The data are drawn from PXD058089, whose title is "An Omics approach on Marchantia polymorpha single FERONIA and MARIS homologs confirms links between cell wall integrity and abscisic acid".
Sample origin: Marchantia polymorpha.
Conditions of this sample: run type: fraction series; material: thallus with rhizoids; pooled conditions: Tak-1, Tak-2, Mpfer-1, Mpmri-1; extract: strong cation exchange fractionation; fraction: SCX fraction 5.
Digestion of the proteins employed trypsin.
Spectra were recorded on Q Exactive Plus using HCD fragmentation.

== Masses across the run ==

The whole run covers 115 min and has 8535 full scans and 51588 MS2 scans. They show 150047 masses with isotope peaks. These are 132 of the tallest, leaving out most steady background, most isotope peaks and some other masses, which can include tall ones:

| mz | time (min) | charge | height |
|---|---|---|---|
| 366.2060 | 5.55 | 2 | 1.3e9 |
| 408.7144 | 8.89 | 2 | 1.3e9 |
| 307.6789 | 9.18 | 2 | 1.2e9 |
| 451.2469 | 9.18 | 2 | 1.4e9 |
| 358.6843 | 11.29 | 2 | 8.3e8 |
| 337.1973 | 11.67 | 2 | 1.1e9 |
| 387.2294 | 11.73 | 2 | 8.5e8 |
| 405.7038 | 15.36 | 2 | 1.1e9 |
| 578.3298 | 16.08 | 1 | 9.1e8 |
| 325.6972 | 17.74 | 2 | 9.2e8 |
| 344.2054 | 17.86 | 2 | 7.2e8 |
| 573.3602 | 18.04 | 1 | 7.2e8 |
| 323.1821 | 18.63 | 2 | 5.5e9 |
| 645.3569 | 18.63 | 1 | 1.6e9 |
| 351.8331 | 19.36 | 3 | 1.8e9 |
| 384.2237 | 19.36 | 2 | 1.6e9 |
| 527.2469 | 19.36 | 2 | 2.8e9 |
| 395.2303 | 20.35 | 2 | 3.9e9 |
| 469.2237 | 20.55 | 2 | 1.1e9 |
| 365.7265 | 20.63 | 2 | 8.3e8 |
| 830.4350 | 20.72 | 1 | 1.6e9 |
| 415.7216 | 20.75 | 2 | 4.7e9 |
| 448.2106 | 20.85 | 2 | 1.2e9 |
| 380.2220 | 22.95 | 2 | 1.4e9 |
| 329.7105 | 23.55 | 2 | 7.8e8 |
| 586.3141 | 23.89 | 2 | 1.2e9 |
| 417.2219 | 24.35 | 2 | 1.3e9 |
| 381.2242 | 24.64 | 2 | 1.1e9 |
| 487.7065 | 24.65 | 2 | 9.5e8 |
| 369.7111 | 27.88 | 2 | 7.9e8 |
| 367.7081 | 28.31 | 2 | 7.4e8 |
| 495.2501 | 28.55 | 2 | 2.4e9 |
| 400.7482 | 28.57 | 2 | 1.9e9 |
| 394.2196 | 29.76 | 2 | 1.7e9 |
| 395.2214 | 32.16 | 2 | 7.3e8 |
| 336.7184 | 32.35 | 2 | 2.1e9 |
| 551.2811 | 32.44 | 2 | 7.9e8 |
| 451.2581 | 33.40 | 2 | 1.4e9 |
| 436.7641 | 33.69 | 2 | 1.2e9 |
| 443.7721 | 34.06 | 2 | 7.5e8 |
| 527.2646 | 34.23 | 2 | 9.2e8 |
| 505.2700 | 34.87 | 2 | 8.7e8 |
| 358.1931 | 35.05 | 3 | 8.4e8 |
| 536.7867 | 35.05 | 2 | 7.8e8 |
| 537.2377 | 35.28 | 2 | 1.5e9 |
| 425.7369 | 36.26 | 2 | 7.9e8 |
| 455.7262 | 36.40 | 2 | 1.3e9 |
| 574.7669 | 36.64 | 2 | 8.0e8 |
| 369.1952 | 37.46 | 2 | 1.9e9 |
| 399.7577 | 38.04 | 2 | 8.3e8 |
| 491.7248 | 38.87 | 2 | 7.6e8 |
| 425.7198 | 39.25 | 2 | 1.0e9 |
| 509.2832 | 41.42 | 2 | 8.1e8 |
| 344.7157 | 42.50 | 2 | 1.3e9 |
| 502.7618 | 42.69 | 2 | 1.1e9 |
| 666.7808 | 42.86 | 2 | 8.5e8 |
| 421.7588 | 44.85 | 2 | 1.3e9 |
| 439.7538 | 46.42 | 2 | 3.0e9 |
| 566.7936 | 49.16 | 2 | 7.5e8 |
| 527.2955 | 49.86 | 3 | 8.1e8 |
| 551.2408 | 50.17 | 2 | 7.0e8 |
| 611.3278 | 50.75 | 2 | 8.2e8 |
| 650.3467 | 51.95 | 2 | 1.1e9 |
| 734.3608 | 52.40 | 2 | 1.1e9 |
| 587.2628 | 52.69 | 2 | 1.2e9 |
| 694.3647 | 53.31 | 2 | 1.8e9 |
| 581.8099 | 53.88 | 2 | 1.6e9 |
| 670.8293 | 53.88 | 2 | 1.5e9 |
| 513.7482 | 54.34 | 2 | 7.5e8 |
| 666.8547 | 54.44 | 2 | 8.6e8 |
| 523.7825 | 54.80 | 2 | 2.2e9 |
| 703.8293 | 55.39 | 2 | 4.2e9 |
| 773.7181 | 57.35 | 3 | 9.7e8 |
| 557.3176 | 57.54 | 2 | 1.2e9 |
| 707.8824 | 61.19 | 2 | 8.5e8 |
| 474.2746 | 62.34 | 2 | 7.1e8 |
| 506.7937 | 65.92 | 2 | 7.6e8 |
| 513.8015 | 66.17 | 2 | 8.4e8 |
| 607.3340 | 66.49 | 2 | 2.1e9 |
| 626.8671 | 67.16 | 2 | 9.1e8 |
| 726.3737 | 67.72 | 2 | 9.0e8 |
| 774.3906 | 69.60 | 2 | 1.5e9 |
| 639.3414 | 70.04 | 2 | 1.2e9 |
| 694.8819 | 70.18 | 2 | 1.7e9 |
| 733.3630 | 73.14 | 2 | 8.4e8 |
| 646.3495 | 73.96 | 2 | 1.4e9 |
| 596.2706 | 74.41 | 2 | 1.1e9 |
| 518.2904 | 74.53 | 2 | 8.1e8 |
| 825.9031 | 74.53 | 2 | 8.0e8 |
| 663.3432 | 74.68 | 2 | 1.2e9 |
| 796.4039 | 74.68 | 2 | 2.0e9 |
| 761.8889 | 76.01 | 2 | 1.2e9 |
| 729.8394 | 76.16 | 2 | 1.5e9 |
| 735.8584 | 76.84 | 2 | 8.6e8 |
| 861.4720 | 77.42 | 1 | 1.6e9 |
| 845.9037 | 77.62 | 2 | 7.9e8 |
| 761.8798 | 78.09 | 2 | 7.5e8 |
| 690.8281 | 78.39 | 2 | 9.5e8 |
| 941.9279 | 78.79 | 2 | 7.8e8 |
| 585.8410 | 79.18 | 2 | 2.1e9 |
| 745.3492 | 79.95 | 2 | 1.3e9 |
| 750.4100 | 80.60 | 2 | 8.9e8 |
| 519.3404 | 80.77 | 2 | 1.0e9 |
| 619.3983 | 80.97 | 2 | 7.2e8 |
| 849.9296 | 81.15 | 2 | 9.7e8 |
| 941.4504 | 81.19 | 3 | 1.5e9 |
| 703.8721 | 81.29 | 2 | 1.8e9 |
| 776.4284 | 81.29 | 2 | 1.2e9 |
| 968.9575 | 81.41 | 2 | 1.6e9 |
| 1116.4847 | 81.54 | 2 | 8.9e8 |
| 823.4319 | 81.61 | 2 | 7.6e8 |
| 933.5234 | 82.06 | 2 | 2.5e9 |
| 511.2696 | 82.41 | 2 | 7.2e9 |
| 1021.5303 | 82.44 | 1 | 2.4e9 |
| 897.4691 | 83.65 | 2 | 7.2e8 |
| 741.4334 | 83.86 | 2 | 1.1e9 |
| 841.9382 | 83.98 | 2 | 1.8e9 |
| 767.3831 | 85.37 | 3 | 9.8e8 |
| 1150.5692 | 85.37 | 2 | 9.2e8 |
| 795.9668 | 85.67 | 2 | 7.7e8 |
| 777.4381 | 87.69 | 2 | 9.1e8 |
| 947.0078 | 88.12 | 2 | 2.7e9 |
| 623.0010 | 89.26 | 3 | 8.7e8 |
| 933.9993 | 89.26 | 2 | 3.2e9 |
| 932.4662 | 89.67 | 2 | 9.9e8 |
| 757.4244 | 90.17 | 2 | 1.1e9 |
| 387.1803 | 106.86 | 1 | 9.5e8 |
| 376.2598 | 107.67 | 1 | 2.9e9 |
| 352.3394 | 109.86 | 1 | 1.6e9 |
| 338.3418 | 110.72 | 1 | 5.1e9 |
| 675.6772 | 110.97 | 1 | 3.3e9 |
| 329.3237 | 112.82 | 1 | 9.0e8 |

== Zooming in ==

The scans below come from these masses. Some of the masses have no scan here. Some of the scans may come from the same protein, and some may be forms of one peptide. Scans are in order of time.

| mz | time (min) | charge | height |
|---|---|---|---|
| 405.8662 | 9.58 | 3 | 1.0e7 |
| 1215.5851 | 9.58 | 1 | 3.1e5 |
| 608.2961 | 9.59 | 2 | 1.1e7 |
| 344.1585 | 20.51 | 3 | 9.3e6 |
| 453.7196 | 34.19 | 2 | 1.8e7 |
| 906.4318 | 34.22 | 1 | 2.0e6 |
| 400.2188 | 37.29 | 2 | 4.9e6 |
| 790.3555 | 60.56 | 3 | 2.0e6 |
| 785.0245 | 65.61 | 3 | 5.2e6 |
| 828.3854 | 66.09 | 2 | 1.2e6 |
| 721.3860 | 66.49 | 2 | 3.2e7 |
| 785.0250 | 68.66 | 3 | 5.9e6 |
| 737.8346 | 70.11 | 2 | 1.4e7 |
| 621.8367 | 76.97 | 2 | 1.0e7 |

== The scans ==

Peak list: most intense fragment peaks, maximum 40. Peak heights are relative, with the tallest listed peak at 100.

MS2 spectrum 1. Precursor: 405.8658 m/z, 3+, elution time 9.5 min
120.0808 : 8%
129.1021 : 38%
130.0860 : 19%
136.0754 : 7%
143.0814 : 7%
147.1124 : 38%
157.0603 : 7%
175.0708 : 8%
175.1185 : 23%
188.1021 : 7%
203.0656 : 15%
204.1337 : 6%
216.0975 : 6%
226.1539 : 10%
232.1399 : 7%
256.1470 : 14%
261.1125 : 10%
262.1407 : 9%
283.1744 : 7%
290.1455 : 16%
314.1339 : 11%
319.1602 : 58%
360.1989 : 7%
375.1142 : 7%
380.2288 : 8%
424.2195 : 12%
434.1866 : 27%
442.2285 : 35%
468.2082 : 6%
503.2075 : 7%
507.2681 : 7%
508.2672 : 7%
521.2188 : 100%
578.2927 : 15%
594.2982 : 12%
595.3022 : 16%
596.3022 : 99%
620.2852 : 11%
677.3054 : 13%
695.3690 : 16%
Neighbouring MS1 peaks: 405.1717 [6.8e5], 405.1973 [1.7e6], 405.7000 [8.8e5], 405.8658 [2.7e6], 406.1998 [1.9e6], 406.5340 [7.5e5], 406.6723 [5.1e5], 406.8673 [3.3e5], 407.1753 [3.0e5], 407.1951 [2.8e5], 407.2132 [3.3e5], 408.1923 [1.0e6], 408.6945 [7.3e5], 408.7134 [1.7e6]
Leading candidate: KPESPGVSDGDK
Estimated confidence: 99%
Protein: Importin N-terminal domain-containing protein (AXG93_2018s1160, A0A176WD03)
Fragment annotation: 521.2188 is y(5) | 596.3022 is b(6) | 319.1602 is y(3) | 129.1021 is y(1)-H2O | 147.1124 is y(1) | 442.2285 is b(4) | 434.1866 is y(4) | 130.0860 is y(1)-NH3 | 695.3690 is b(7) | 203.0656 is internal SD | 578.2927 is b(6)-H2O | 677.3054 is y(7) | 424.2195 is b(4)-H2O | 620.2852 is y(6) | 314.1339 is internal PES | 226.1539 is b(2) | 261.1125 is y(5)++ | 262.1407 is y(2) | 175.0708 is internal SD-CO | 375.1142 is internal SDGD | 503.2075 is y(5)-H2O | 468.2082 is internal PESPG

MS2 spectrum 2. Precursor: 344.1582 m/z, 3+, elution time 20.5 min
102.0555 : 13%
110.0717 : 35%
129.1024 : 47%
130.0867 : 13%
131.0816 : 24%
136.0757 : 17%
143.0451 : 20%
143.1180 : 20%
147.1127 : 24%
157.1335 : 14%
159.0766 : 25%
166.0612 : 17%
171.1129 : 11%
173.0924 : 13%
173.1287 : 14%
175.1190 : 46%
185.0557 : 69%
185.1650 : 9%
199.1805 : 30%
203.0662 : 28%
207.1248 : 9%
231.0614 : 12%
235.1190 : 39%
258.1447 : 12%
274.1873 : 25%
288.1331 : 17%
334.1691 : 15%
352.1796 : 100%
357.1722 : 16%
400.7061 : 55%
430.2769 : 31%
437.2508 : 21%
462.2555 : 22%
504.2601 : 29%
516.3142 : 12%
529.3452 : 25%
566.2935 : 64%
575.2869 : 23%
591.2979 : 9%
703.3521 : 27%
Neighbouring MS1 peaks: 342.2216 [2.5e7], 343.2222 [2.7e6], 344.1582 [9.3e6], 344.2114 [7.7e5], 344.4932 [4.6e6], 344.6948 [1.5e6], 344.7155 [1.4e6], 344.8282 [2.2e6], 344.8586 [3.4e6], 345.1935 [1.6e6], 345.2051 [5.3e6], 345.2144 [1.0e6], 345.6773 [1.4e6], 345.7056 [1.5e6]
Leading candidate: DDPHEYVR
Estimated confidence: 99%
Protein: Importin N-terminal domain-containing protein (AXG93_2018s1160, A0A176WD03)
Fragment annotation: 352.1796 is y(5)++ | 566.2935 is y(4) | 400.7061 is y(6)++ | 175.1190 is y(1) | 235.1190 is internal PH | 110.0717 is Imm-H | 203.0662 is a(2) | 703.3521 is y(5) | 274.1873 is y(2) | 437.2508 is y(3) | 136.0757 is Imm-Y | 102.0555 is Imm-E | 231.0614 is b(2) | 207.1248 is internal PH-CO

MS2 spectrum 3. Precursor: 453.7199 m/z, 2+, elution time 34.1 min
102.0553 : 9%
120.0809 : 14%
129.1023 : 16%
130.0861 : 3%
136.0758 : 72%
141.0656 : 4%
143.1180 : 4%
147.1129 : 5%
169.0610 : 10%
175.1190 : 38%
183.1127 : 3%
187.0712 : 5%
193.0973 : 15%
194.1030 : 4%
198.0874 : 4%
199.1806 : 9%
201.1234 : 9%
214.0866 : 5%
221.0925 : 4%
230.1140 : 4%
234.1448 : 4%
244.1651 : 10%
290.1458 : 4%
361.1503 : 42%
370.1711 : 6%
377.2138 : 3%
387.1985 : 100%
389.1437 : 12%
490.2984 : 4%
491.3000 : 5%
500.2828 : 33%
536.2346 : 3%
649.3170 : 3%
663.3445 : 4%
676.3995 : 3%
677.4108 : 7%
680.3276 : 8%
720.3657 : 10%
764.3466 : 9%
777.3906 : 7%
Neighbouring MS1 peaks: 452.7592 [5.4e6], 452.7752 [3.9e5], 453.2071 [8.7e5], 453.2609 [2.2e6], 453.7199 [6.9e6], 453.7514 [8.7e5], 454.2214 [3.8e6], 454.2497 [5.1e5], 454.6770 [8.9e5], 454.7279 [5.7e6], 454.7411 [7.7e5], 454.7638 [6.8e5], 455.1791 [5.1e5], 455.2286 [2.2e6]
Leading candidate: EGGYLPDR
Estimated confidence: 99%
Protein: Importin N-terminal domain-containing protein (AXG93_2018s1160, A0A176WD03)
Fragment annotation: 387.1985 is y(3) | 136.0758 is Imm-Y | 175.1190 is y(1) | 500.2828 is y(4) | 193.0973 is internal GY-CO | 389.1437 is b(4)-H2O | 169.0610 is b(2)-H2O | 720.3657 is y(6) | 102.0553 is a(1) | 777.3906 is y(7) | 370.1711 is y(3)-NH3 | 187.0712 is b(2) | 194.1030 is internal GY-CO isotope | 290.1458 is y(2) | 663.3445 is y(5) | 221.0925 is internal GY

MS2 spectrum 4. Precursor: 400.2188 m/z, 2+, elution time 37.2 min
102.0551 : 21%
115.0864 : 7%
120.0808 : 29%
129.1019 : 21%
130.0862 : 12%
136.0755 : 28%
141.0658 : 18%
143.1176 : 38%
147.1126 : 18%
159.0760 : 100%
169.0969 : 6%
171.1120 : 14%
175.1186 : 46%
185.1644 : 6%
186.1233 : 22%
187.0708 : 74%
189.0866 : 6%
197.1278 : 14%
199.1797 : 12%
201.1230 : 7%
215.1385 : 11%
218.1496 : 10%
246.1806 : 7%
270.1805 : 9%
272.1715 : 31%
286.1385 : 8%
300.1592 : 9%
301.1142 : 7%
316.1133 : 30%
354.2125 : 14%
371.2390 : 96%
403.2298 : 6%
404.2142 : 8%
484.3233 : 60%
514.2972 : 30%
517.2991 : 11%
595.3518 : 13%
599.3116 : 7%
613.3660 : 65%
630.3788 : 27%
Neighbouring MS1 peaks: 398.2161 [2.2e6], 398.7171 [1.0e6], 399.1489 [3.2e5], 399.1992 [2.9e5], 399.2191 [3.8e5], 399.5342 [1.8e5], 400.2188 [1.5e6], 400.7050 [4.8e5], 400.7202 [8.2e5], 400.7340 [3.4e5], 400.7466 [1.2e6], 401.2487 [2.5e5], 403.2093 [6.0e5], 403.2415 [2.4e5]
Leading candidate: DAELPVR
Estimated confidence: 95%
Protein: Importin N-terminal domain-containing protein (AXG93_2018s1160, A0A176WD03)
Fragment annotation: 159.0760 is a(2) | 371.2390 is y(3) | 187.0708 is b(2) | 613.3660 is y(5) | 484.3233 is y(4) | 175.1186 is y(1) | 316.1133 is b(3) | 102.0551 is Imm-E | 197.1278 is internal PV | 354.2125 is y(3)-NH3 | 595.3518 is y(5)-H2O

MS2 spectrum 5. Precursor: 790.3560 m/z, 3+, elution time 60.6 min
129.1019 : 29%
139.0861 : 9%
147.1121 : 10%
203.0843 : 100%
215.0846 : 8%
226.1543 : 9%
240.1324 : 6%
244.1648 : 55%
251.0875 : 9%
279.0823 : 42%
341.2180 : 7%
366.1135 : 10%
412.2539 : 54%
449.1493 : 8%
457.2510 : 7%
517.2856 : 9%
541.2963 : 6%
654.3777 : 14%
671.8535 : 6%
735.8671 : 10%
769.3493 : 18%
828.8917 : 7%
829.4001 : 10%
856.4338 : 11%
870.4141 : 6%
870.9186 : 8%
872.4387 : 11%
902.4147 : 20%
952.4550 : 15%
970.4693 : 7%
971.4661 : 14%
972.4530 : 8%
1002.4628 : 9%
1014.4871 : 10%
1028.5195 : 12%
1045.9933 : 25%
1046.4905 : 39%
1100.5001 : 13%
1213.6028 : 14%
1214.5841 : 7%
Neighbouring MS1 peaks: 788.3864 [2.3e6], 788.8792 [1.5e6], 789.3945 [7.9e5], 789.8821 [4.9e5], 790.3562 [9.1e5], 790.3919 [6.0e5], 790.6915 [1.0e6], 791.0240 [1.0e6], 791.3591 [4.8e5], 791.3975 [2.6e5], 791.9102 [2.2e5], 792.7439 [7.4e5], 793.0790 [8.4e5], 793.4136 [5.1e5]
Leading candidate: MM[Oxidation]STVM[Oxidation]ADEKLEDSDIEPAPK
Estimated confidence: 60%
Also possible: M[Oxidation]MSTVM[Oxidation]ADEKLEDSDIEPAPK (confidence 40%)
The doubt is over which residue is modified.
Protein: Importin N-terminal domain-containing protein (AXG93_2018s1160, A0A176WD03)
Fragment annotation (top candidate): 244.1648 is y(2) | 412.2539 is y(4) | 279.0823 is b(2) | 1046.4905 is y(19)++ isotope | 129.1019 is y(1)-H2O | 1045.9933 is y(19)++ | 902.4147 is y(16)++ | 971.4661 is y(9) | 654.3777 is y(6) | 1213.6028 is y(11) | 1100.5001 is y(10) | 856.4338 is y(8) | 366.1135 is b(3) | 829.4001 is y(15)++ isotope | 147.1121 is y(1) | 735.8671 is y(13)++ | 251.0875 is a(2) | 1002.4628 is y(18)++ | 226.1543 is y(2)-H2O | 870.9186 is y(16)-CH4SO++ isotope | 215.0846 is b(2)-CH4SO | 449.1493 is b(4)-H2O | 828.8917 is y(15)++ | 970.4693 is y(18)-CH4SO++ | 541.2963 is y(5) | 870.4141 is y(16)-CH4SO++

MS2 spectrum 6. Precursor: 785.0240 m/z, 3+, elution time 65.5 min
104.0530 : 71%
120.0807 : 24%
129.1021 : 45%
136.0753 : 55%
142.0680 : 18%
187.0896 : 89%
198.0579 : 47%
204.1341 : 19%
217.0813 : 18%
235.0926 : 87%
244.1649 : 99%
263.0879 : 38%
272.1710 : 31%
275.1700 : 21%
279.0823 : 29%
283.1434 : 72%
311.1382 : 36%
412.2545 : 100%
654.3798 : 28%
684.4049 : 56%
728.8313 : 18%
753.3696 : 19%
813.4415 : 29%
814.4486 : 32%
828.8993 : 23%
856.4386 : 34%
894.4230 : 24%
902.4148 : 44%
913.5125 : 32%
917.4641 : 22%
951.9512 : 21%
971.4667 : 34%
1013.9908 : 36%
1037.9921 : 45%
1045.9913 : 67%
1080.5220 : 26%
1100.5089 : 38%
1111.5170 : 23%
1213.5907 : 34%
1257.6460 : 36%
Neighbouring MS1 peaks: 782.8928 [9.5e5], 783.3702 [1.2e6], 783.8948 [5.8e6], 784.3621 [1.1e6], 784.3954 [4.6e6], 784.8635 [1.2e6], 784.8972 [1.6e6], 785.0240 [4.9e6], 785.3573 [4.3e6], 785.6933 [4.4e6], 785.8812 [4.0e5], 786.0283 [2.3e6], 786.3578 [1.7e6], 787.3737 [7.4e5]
Leading candidate: MMSTVM[Oxidation]ADEKLEDSDIEPAPK
Estimated confidence: 98%
Protein: Importin N-terminal domain-containing protein (AXG93_2018s1160, A0A176WD03)
Fragment annotation: 412.2545 is y(4) | 244.1649 is y(2) | 235.0926 is a(2) | 104.0530 is Imm-M | 1045.9913 is y(19)++ | 129.1021 is y(1)-H2O | 902.4148 is y(16)++ | 1100.5089 is y(10) | 263.0879 is b(2) | 1013.9908 is y(19)-CH4SO++ | 1213.5907 is y(11) | 856.4386 is y(8) | 971.4667 is y(9) | 654.3798 is y(6) | 828.8993 is y(15)++ | 1111.5170 is y(20)++ | 951.9512 is y(17)++

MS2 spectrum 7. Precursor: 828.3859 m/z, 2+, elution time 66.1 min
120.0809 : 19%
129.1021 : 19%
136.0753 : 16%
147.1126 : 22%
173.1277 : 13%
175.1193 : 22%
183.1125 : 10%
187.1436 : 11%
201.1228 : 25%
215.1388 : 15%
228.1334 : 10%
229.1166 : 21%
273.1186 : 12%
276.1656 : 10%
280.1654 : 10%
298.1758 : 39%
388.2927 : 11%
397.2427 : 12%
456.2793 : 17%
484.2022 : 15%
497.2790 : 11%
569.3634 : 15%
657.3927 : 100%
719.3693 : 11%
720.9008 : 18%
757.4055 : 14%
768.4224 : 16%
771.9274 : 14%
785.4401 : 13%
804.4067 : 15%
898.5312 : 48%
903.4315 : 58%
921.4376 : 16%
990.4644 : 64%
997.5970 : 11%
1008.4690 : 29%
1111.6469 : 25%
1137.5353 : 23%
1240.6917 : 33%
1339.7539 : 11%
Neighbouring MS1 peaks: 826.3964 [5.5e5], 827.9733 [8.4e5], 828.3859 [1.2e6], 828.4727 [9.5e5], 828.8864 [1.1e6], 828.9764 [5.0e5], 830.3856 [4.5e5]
Leading candidate: LDTGNFSW[Oxidation]GSEAVTR
Estimated confidence: 40%
Protein: 40S ribosomal protein S8 (AXG93_4343s1180, A0A176VVF4), if the peptide is right
Fragment annotation: 990.4644 is y(9)-H2O | 903.4315 is y(8)-H2O | 1008.4690 is y(9) | 201.1228 is a(2) | 1137.5353 is y(10)-H2O | 175.1193 is y(1) | 229.1166 is b(2) | 120.0809 is Imm-F | 921.4376 is y(8) | 484.2022 is b(5)-NH3 | 273.1186 is internal TGN | 719.3693 is y(7) | 276.1656 is y(2)

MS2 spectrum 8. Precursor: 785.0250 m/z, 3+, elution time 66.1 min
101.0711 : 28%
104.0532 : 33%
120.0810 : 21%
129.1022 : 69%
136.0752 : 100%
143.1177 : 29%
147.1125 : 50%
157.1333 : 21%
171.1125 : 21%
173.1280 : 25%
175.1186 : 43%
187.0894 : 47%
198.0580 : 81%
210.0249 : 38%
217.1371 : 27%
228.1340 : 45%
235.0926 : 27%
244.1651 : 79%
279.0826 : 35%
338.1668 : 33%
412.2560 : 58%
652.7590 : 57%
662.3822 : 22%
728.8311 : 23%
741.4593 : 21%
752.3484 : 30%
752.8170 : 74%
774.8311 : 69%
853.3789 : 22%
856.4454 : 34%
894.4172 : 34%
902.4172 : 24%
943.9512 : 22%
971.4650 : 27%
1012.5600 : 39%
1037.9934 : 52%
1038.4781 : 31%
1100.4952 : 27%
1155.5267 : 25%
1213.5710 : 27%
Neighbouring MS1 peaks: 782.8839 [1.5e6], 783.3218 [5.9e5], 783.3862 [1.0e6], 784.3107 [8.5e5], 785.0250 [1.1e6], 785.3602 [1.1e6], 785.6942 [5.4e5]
Same precursor as scan 6. A modification may sit on another residue here, which would move the fragments between the two sites. The peaks in common include scan 6's y(2), y(4), y(8), y(9), y(10) and y(11).
Leading candidate: MM[Oxidation]STVMADEKLEDSDIEPAPK
Estimated confidence: 70%
Also possible: M[Oxidation]MSTVMADEKLEDSDIEPAPK (confidence 30%)
The doubt is over which residue is modified.
Protein: Importin N-terminal domain-containing protein (AXG93_2018s1160, A0A176WD03)
Fragment annotation (top candidate): 244.1651 is y(2) | 129.1022 is y(1)-H2O | 412.2560 is y(4) | 1037.9934 is y(19)++ | 147.1125 is y(1) | 279.0826 is b(2) | 856.4454 is y(8) | 894.4172 is y(16)++ | 104.0532 is Imm-M | 1100.4952 is y(10) | 1213.5710 is y(11) | 971.4650 is y(9) | 943.9512 is y(17)++

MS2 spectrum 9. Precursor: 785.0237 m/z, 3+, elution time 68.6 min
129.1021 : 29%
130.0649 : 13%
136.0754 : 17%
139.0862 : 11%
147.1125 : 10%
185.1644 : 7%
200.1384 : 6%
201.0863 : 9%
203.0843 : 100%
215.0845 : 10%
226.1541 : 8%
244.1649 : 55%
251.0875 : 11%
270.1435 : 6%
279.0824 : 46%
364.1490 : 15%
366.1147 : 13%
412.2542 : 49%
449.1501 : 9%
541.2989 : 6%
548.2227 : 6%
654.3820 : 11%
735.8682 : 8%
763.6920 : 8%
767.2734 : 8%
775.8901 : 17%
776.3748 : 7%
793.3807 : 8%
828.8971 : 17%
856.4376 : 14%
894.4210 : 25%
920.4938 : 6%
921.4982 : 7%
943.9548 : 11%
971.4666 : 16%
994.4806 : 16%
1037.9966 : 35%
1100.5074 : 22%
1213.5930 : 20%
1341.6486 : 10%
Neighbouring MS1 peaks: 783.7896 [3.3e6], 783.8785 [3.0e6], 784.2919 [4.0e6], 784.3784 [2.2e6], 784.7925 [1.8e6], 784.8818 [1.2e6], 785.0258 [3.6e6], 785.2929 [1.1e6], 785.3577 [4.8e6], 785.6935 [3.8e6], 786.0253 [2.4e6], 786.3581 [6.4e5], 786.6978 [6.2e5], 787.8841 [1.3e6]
Same precursor as scan 6, but 3 min later. A modification may sit on another residue here, which would move the fragments between the two sites. The peaks in common include that scan's y(2), y(4), y(6), y(8), y(9), y(10), y(11) and y(15)++.
Leading candidate: MM[Oxidation]STVMADEKLEDSDIEPAPK
Estimated confidence: 55%
Also possible: M[Oxidation]MSTVMADEKLEDSDIEPAPK (confidence 45%)
The doubt is over which residue is modified.
Protein: Importin N-terminal domain-containing protein (AXG93_2018s1160, A0A176WD03)
Fragment annotation (top candidate): 203.0843 is internal MA | 244.1649 is y(2) | 412.2542 is y(4) | 279.0824 is b(2) | 1037.9966 is y(19)++ | 129.1021 is y(1)-H2O | 894.4210 is y(16)++ | 1100.5074 is y(10) | 1213.5930 is y(11) | 828.8971 is y(15)++ | 994.4806 is y(18)++ | 971.4666 is y(9) | 856.4376 is y(8) | 366.1147 is b(3) | 943.9548 is y(17)++ | 251.0875 is a(2) | 654.3820 is y(6) | 215.0845 is b(2)-CH4SO | 147.1125 is y(1) | 449.1501 is b(4)-H2O | 763.6920 is parent-CH4SO+++ | 226.1541 is y(2)-H2O | 735.8682 is y(13)++ | 793.3807 is y(14)++ | 541.2989 is y(5) | 548.2227 is b(5)-H2O

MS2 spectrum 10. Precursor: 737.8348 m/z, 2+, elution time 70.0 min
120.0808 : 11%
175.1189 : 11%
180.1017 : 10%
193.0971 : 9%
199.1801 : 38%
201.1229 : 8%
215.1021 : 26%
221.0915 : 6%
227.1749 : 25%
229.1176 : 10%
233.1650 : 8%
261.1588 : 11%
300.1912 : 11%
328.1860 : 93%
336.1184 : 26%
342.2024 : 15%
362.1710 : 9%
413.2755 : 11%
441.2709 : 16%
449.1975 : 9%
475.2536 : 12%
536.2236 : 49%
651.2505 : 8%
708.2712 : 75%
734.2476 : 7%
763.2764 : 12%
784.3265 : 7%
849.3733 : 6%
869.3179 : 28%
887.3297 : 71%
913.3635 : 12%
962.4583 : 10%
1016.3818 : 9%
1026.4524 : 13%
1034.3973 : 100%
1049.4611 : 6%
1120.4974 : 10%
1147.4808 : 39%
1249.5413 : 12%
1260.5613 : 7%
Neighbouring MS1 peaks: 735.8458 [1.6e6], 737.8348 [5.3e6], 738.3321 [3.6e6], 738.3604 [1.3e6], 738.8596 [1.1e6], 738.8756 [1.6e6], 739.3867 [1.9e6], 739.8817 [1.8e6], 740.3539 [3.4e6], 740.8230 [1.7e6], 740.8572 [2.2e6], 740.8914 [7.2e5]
Leading candidate: GYDIIEDM[Oxidation]YSPR
Estimated confidence: 90%
Protein: Importin N-terminal domain-containing protein (AXG93_2018s1160, A0A176WD03)
Fragment annotation: 336.1184 is b(3) | 1026.4524 is y(8) | 913.3635 is y(7) | 175.1189 is y(1) | 962.4583 is y(8)-CH4SO | 193.0971 is a(2) | 449.1975 is b(4) | 784.3265 is y(6) | 221.0915 is b(2) | 849.3733 is y(7)-CH4SO

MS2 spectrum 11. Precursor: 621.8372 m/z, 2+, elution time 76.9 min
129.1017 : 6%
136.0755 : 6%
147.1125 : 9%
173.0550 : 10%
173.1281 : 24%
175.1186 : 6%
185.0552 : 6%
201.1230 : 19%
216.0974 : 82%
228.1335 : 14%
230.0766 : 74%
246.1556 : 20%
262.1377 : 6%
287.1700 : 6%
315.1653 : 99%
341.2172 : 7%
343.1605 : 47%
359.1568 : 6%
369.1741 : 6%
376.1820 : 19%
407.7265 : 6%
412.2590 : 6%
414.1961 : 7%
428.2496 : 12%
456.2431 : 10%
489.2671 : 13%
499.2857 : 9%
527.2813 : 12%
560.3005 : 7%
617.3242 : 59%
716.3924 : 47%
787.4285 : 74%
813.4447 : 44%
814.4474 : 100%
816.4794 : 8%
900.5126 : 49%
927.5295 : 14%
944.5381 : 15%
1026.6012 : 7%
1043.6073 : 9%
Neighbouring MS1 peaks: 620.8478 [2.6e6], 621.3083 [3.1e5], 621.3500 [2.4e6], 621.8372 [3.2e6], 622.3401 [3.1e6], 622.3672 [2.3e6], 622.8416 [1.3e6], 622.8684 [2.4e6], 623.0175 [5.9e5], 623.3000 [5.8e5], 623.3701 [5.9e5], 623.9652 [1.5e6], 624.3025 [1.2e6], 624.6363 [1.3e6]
Leading candidate: DGGLLAVGALNDK
Estimated confidence: 99%
Protein: Importin N-terminal domain-containing protein (AXG93_2018s1160, A0A176WD03)
Fragment annotation: 315.1653 is a(4) | 230.0766 is b(3) | 787.4285 is y(8) | 617.3242 is y(6) | 900.5126 is y(9) | 343.1605 is b(4) | 716.3924 is y(7) | 376.1820 is y(3) | 228.1335 is internal LN | 489.2671 is y(4) | 527.2813 is b(6) | 456.2431 is b(5) | 173.0550 is b(2) | 147.1125 is y(1) | 499.2857 is a(6) | 414.1961 is internal ALND | 560.3005 is y(5) | 341.2172 is internal GGLL | 262.1377 is y(2) | 129.1017 is y(1)-H2O | 359.1568 is y(3)-NH3
Probably mixed in: SIVGASLEVIQK, charge 2, m/z 622.37; its peaks: 201.1230 is b(2) | 428.2496 is b(5) | 816.4794 is y(7) | 944.5381 is y(9) | 1043.6073 is y(10)

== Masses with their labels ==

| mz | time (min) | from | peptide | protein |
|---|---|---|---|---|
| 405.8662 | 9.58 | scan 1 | KPESPGVSDGDK | Importin N-terminal domain-containing protein (A0A176WD03) |
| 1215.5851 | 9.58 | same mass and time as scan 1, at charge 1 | KPESPGVSDGDK | Importin N-terminal domain-containing protein (A0A176WD03) |
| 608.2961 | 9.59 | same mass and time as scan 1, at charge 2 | KPESPGVSDGDK | Importin N-terminal domain-containing protein (A0A176WD03) |
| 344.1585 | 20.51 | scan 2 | DDPHEYVR | Importin N-terminal domain-containing protein (A0A176WD03) |
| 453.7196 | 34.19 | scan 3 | EGGYLPDR | Importin N-terminal domain-containing protein (A0A176WD03) |
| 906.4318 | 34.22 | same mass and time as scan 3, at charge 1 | EGGYLPDR | Importin N-terminal domain-containing protein (A0A176WD03) |
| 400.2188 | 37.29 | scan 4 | DAELPVR | Importin N-terminal domain-containing protein (A0A176WD03) |
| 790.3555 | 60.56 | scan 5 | MM[Oxidation]STVM[Oxidation]ADEKLEDSDIEPAPK (site uncertain) | Importin N-terminal domain-containing protein (A0A176WD03) |
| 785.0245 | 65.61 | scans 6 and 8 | MMSTVM[Oxidation]ADEKLEDSDIEPAPK | Importin N-terminal domain-containing protein (A0A176WD03) |
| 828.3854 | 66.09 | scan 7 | LDTGNFSW[Oxidation]GSEAVTR (only a guess) | 40S ribosomal protein S8 (A0A176VVF4), if the peptide is right |
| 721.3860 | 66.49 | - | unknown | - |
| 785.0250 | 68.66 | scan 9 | MM[Oxidation]STVMADEKLEDSDIEPAPK (site uncertain) | Importin N-terminal domain-containing protein (A0A176WD03) |
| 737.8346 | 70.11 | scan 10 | GYDIIEDM[Oxidation]YSPR | Importin N-terminal domain-containing protein (A0A176WD03) |
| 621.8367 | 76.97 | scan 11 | DGGLLAVGALNDK | Importin N-terminal domain-containing protein (A0A176WD03) |

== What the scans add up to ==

- Scans 1, 2, 3, 4, 5, 6, 8, 9, 10 and 11: 7 peptides of Importin N-terminal domain-containing protein (AXG93_2018s1160, A0A176WD03). These scans cover residues 335-346, 573-580, 630-637, 639-650, 697-709, 774-780 and 991-1011 of its 1319 residues.